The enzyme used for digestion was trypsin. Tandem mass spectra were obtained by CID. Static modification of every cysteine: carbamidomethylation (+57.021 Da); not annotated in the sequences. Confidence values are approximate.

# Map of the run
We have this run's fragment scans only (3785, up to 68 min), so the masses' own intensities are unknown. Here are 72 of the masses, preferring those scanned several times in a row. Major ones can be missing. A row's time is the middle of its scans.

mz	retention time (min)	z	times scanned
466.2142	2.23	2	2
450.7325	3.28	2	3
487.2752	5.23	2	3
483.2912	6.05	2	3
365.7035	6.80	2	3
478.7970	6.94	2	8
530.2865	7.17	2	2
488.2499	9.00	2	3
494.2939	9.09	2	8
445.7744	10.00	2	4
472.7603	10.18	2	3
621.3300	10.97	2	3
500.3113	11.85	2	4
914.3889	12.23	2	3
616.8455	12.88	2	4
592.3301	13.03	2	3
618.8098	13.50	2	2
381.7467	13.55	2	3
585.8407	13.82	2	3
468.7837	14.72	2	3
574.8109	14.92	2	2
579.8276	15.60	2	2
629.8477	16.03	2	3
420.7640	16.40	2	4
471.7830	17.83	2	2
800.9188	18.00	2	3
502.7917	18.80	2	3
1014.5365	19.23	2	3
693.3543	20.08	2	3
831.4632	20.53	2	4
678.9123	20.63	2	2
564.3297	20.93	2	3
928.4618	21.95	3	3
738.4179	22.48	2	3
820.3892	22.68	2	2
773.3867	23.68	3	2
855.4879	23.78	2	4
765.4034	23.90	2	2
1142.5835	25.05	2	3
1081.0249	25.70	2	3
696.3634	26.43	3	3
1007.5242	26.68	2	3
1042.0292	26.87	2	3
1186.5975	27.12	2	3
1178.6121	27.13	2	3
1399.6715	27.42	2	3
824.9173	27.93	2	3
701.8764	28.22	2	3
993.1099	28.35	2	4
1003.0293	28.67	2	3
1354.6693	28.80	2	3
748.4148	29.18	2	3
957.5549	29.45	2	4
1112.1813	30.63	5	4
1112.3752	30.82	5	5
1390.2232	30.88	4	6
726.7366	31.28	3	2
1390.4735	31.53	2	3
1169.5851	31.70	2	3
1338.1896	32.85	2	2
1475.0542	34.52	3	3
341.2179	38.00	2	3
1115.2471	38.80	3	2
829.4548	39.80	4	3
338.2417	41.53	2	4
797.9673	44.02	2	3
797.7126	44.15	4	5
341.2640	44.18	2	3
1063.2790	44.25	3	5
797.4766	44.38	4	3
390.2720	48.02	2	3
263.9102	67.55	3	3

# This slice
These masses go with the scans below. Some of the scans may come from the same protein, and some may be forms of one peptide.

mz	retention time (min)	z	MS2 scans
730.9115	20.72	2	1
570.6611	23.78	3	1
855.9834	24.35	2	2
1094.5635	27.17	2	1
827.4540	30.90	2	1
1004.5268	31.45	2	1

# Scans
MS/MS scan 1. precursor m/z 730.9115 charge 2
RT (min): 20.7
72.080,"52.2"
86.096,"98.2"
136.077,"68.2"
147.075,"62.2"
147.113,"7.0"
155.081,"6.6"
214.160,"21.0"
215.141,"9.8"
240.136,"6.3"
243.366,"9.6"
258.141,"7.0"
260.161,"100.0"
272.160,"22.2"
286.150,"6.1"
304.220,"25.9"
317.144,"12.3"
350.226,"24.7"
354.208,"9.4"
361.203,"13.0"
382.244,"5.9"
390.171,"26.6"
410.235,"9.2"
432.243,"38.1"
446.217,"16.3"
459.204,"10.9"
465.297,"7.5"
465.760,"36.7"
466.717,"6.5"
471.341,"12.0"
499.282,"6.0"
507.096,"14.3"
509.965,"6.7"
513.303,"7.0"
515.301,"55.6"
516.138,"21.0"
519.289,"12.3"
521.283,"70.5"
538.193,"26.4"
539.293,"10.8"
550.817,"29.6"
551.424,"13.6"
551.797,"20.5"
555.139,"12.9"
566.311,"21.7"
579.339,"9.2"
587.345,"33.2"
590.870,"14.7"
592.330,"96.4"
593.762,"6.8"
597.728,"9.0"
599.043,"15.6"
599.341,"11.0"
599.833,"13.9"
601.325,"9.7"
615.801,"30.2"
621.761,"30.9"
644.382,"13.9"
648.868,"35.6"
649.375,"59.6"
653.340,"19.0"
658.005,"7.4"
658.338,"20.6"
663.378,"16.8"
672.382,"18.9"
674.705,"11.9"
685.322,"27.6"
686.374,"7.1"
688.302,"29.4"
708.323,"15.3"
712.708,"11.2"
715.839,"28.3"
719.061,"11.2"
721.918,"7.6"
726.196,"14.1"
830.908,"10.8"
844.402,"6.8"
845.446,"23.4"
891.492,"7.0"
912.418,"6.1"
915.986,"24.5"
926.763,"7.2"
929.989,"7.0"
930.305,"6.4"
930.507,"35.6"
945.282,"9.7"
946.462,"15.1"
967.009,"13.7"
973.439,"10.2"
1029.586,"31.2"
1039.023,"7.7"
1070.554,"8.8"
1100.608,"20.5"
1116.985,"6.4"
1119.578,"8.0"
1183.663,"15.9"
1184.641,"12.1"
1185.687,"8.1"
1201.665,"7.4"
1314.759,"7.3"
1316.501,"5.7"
Peaks accounted for: 72.080 is V immonium, 86.096 is L/I immonium, 147.075 is y1, 260.161 is y2, 272.160 is internal-VAT, 361.203 is y3, 432.243 is y4, 465.760 is b9(2+), 513.303 is y5-H2O, 515.301 is b10(2+), 521.283 is b5, 550.817 is b11(2+), 592.330 is b12-H2O(2+), 648.868 is b13-H2O(2+), 649.375 is b13-NH3(2+), 672.382 is y13-H2O(2+), 721.918 is prec-H2O(2+), 930.507 is b9, 1029.586 is b10, 1100.608 is b11, 1183.663 is b12-H2O, 1184.641 is b12-NH3, 1201.665 is b12, 1314.759 is b13
Candidate: VNAHVPVNVVATIQ (prob. 0.55)

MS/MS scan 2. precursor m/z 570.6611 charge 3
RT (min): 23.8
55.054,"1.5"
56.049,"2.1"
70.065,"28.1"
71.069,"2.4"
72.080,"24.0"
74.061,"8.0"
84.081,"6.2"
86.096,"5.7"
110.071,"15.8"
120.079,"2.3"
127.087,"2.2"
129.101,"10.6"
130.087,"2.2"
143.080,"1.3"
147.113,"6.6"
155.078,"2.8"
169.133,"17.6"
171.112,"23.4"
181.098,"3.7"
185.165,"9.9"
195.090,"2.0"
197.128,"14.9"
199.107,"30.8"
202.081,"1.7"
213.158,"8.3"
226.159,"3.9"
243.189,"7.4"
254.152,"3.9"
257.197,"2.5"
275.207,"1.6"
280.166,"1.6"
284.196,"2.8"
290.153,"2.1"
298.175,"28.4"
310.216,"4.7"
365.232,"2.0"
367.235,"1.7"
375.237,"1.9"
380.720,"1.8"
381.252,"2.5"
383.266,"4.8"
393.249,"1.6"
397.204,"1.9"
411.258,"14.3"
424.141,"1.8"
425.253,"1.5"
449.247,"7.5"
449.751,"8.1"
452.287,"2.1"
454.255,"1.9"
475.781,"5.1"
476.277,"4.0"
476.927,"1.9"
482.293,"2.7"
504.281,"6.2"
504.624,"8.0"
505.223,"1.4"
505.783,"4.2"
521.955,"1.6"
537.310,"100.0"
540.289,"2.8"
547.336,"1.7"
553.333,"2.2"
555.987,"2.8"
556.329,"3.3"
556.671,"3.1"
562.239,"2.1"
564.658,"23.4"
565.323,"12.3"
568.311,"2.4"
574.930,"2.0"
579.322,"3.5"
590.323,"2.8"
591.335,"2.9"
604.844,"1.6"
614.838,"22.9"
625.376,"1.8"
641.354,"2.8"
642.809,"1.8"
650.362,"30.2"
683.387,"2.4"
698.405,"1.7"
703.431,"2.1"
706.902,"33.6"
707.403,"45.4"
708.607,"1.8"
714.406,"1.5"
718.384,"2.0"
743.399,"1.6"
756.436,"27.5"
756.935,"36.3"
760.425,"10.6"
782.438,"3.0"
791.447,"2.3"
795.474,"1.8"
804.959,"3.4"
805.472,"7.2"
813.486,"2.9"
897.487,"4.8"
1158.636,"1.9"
Peaks accounted for: 70.065 is P immonium, 71.069 is P immonium iso1, 72.080 is V immonium, 74.061 is y1(2+), 84.081 is K-NH3 immonium, 86.096 is L/I immonium, 110.071 is H immonium, 120.079 is F immonium, 129.101 is y1-H2O, 130.087 is y1-NH3, 143.080 is internal-AA, 147.113 is y1, 169.133 is internal-PV-CO, 171.112 is a2, 181.098 is b2-H2O, 185.165 is internal-VL-CO, 197.128 is internal-PV, 199.107 is b2, 202.081 is internal-SN, 213.158 is internal-VL, 257.197 is y2-H2O, 275.207 is y2, 280.166 is b3-H2O, 284.196 is internal-VLA, 298.175 is b3, 380.720 is y7(2+), 383.266 is a4, 393.249 is b4-H2O, 411.258 is b4, 449.247 is y8(2+), 449.751 is y8(2+) iso1, 452.287 is internal-PVLAA, 475.781 is b9(2+), 482.293 is b5, 504.281 is b10(2+), 504.624 is y14(3+), 505.783 is y9(2+), 553.333 is b6, 564.658 is prec-H2O(3+), 579.322 is y10(2+), 590.323 is y5, 614.838 is y11(2+), 641.354 is y12-H2O(2+), 650.362 is y12(2+), 706.902 is y13(2+), 707.403 is y13(2+) iso1, 718.384 is b14(2+), 743.399 is y7-NH3, 756.436 is y14(2+), 756.935 is y14(2+) iso1, 760.425 is y7, 782.438 is b15(2+), 795.474 is b8-H2O, 804.959 is y15(2+), 813.486 is b8, 897.487 is y8
Candidate: TPVLAAFLHGISNNKK (prob. 0.99)

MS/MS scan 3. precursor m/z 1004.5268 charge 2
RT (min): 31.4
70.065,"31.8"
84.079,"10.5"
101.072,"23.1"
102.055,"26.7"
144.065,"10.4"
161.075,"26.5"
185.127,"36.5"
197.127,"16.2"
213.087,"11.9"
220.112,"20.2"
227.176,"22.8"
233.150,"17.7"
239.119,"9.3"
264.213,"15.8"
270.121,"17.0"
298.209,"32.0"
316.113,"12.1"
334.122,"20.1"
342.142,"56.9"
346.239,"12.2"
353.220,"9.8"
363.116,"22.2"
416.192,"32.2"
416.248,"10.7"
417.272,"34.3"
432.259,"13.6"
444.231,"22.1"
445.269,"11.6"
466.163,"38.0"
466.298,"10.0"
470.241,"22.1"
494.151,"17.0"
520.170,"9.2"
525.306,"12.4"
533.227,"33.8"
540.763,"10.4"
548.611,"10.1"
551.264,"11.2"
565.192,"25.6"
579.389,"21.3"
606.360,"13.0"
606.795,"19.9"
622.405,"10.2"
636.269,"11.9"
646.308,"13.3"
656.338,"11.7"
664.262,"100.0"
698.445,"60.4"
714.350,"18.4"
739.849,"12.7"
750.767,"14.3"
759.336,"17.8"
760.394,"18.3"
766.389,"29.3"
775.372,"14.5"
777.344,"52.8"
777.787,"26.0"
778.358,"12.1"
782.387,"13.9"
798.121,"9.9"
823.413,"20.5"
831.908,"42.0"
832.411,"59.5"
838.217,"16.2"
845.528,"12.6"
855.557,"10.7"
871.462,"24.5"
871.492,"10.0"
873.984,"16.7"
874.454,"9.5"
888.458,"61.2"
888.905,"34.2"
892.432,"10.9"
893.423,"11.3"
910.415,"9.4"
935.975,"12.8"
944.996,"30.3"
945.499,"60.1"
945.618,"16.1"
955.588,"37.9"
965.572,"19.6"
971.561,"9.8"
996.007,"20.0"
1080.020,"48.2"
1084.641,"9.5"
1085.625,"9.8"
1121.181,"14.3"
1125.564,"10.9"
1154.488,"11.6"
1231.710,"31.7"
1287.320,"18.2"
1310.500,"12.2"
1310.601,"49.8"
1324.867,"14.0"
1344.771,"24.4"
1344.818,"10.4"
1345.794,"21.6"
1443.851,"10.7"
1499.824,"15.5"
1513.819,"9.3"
Peaks accounted for: 70.065 is P immonium, 102.055 is y1-H2O, 233.150 is y2, 316.113 is b3-H2O, 334.122 is b3, 346.239 is y3, 353.220 is internal-PALA, 363.116 is internal-MAC, 417.272 is y4, 466.163 is a4, 466.298 is internal-PALAL, 494.151 is b4, 565.192 is b5, 579.389 is internal-PALALI, 636.269 is a6, 664.262 is b6, 698.445 is y7, 739.849 is b13(2+), 759.336 is b7-H2O, 777.344 is b7, 823.413 is b15-NH3(2+), 831.908 is b15(2+), 832.411 is b15(2+) iso1, 888.458 is b16(2+), 935.975 is b17-H2O(2+), 944.996 is b17(2+), 945.499 is b17(2+) iso1, 955.588 is y9, 996.007 is prec-NH3(2+), 1084.641 is y10, 1154.488 is b10, 1231.710 is y11, 1310.601 is b11, 1344.771 is y12, 1443.851 is y13
Candidate: MMACAVIFETRPALALIT (prob. 0.99)

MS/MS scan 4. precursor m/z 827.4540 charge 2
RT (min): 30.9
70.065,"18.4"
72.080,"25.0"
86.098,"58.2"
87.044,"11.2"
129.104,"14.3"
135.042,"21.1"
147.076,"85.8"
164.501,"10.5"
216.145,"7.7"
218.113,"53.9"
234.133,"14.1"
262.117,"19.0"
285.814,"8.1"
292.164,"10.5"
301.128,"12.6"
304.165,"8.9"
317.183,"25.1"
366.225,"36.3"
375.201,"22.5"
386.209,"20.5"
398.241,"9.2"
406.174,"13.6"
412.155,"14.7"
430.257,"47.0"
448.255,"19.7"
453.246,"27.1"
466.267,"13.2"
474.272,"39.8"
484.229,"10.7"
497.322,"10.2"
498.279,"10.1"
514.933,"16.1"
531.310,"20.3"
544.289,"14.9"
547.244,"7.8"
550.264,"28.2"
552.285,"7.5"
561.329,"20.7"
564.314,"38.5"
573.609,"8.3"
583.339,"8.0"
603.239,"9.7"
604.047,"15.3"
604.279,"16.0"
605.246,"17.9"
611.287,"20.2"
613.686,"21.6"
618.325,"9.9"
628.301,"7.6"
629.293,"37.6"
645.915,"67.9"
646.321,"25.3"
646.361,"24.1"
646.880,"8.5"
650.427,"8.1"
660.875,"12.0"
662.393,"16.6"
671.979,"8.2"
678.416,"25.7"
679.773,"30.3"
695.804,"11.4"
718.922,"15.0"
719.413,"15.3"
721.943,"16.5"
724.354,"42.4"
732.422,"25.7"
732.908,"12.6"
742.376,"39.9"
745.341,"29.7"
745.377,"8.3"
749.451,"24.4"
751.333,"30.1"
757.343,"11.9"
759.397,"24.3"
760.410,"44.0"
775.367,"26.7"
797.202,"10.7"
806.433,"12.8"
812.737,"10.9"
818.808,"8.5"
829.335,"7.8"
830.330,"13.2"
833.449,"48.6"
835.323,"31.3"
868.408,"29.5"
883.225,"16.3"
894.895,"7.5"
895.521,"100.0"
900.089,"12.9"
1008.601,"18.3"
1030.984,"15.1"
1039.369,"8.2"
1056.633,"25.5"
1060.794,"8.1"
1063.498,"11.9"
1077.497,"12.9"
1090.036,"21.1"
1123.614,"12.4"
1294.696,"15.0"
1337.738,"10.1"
Peaks accounted for: 70.065 is P immonium, 72.080 is V immonium, 86.098 is L/I immonium, 147.076 is y1, 218.113 is y2, 262.117 is b2, 317.183 is y3, 375.201 is b3, 466.267 is internal-PPGIT, 531.310 is y5, 547.244 is b5, 618.325 is a6, 628.301 is b6-H2O, 629.293 is b6-NH3, 646.321 is b6, 742.376 is b7-NH3, 759.397 is b7, 895.521 is y9, 1008.601 is y10, 1123.614 is b11, 1337.738 is b13
Candidate: NFLGDVIPPGITIVAQ (prob. 0.90)

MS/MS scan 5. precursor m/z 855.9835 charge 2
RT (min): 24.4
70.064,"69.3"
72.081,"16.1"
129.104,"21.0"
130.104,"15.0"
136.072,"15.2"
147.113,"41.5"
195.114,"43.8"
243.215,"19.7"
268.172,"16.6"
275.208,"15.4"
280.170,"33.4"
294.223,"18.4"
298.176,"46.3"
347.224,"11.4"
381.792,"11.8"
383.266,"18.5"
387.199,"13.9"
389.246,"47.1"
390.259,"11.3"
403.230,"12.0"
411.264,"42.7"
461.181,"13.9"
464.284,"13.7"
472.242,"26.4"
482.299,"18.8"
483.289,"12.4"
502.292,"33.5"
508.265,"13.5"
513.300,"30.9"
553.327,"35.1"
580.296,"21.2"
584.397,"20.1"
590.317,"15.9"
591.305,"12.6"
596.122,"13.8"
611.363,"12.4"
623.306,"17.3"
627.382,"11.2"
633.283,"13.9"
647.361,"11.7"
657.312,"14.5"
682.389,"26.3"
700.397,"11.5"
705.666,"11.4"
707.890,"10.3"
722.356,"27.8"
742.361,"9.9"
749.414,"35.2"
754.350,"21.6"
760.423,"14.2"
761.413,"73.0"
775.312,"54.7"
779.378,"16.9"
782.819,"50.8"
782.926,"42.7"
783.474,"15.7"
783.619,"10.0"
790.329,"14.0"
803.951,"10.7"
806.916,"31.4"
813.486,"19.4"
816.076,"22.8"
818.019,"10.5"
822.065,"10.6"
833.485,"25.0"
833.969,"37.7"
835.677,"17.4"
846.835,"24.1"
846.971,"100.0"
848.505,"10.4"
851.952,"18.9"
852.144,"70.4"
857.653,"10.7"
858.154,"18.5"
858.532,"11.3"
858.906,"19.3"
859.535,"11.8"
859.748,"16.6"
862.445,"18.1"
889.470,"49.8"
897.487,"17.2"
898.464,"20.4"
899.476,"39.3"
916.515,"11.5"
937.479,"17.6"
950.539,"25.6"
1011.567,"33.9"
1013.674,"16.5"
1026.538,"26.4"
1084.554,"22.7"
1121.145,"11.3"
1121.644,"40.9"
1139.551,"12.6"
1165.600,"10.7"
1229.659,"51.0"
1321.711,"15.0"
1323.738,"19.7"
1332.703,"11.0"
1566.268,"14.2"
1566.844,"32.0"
Relative to scan 2, the neutral mass is about 0.99 Da heavier. Shared peaks include scan 2's b3, b4, b5, b6, b8, y1 and y2. Shifted by that mass, divided by the ion's charge: scan 2's b15(2+) to 782.926, y5 to 591.305, y7 to 761.413, y8 to 898.464.
Peaks accounted for: 70.064 is P immonium, 72.081 is V immonium, 147.113 is y1, 275.208 is y2, 280.170 is b3-H2O, 298.176 is b3, 383.266 is a4, 389.246 is y3, 403.230 is internal-LAAF, 411.264 is b4, 464.284 is b5-H2O, 482.299 is b5, 553.327 is b6, 591.305 is y5, 682.389 is b7-H2O, 700.397 is b7, 761.413 is y7, 782.926 is b15(2+), 813.486 is b8, 846.971 is prec-H2O(2+), 898.464 is y8, 950.539 is b9, 1011.567 is y9, 1229.659 is y11
Candidate: TPVLAAFLHGISN[Deamidated]NKK (prob. 0.95)

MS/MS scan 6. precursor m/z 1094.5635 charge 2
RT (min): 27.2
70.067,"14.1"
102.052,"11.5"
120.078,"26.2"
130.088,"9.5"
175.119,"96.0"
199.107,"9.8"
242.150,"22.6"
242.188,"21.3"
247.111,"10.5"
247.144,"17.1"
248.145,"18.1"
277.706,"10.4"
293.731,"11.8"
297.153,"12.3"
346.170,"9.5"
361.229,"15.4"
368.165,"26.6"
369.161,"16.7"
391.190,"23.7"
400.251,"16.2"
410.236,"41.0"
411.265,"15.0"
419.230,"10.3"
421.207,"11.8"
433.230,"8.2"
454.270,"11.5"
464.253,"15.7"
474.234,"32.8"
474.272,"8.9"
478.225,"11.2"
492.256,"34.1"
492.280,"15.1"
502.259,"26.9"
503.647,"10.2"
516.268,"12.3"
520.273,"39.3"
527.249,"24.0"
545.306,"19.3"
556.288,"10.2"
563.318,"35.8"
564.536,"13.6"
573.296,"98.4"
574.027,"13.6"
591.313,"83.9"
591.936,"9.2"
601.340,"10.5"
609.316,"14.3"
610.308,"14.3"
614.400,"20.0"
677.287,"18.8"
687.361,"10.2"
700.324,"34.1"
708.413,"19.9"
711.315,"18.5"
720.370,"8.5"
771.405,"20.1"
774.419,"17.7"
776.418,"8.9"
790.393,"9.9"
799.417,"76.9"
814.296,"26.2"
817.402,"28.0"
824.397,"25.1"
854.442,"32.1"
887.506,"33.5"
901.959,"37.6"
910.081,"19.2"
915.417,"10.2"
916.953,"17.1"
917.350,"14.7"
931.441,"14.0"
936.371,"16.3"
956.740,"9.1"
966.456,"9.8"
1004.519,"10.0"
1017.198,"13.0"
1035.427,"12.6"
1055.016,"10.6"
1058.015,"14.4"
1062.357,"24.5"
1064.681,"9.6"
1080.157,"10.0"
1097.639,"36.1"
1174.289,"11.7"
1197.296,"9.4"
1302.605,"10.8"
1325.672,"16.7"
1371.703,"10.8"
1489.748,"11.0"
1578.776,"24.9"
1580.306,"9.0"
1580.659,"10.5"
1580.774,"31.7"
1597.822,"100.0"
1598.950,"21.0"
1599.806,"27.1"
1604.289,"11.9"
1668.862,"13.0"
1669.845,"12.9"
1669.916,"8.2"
Peaks accounted for: 70.067 is P immonium, 175.119 is y1, 421.207 is internal-GSIY, 492.280 is a5, 502.259 is b5-H2O, 520.273 is b5, 563.318 is a6, 573.296 is b6-H2O, 591.313 is b6, 614.400 is y5, 774.419 is y6, 790.393 is y13-H2O(2+), 799.417 is y13(2+), 817.402 is b8, 887.506 is y7, 931.441 is b9, 1097.639 is y9, 1371.703 is y11, 1580.774 is y13-NH3, 1597.822 is y13, 1668.862 is y14
Candidate: VGSIYAPENCPILCINLVR (prob. 0.99)

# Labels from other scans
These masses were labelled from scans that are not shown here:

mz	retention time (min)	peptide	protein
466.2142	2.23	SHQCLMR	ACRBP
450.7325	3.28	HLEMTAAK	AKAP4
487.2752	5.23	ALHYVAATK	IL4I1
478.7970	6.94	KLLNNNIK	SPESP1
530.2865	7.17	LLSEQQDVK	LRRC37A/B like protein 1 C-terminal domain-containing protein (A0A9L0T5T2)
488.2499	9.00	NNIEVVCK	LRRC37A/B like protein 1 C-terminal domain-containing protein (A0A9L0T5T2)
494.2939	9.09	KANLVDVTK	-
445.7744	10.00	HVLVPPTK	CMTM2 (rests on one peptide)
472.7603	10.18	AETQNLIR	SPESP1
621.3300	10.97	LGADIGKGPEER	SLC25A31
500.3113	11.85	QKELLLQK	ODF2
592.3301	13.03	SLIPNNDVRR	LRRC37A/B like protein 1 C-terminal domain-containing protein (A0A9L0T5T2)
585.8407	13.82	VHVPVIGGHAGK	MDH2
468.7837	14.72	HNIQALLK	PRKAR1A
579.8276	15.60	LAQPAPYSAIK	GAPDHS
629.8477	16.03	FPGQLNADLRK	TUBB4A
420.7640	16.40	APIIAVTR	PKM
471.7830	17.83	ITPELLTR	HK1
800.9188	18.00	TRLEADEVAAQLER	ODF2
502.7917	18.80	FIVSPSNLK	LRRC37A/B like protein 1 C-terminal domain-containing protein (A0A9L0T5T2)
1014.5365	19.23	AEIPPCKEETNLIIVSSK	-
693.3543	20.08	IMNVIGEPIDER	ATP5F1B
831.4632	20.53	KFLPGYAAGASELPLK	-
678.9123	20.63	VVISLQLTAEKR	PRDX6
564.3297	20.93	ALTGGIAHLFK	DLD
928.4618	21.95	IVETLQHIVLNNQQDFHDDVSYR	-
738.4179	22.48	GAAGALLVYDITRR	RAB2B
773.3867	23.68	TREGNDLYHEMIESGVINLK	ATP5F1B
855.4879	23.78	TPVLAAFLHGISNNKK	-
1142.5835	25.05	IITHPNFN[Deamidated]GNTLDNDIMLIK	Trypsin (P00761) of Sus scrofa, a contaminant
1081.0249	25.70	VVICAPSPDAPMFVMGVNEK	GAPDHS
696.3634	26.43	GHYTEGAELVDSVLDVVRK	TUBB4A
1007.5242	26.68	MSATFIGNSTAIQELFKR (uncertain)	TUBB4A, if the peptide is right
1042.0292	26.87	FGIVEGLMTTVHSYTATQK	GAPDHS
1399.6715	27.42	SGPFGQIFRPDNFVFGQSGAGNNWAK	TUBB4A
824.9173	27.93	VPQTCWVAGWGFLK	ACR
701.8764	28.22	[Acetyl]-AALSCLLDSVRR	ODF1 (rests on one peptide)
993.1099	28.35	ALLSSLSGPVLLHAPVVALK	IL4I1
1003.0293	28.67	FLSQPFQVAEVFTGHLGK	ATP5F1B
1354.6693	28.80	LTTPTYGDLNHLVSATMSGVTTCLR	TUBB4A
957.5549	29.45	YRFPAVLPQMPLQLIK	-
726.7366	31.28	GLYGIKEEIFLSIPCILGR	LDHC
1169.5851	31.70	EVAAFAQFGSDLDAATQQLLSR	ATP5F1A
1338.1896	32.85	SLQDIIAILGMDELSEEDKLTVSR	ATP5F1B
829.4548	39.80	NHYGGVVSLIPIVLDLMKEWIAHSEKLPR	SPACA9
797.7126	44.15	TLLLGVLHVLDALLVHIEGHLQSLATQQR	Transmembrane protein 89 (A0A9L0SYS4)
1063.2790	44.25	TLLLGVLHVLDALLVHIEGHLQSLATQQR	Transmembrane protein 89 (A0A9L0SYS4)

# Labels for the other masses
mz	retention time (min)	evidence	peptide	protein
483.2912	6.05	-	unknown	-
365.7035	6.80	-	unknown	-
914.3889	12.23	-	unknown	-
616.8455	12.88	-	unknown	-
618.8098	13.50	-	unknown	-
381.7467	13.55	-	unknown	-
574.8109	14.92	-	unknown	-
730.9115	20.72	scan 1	VNAHVPVNVVATIQ (uncertain)	-
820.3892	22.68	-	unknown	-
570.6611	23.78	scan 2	TPVLAAFLHGISNNKK	-
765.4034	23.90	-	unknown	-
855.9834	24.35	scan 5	TPVLAAFLHGISN[Deamidated]NKK	-
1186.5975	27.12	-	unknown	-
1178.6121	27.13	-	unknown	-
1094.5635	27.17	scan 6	VGSIYAPENCPILCINLVR	-
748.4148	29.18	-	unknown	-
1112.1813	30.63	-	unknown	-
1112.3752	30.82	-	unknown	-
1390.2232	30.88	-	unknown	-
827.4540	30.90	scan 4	NFLGDVIPPGITIVAQ	-
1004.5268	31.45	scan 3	MMACAVIFETRPALALIT	-
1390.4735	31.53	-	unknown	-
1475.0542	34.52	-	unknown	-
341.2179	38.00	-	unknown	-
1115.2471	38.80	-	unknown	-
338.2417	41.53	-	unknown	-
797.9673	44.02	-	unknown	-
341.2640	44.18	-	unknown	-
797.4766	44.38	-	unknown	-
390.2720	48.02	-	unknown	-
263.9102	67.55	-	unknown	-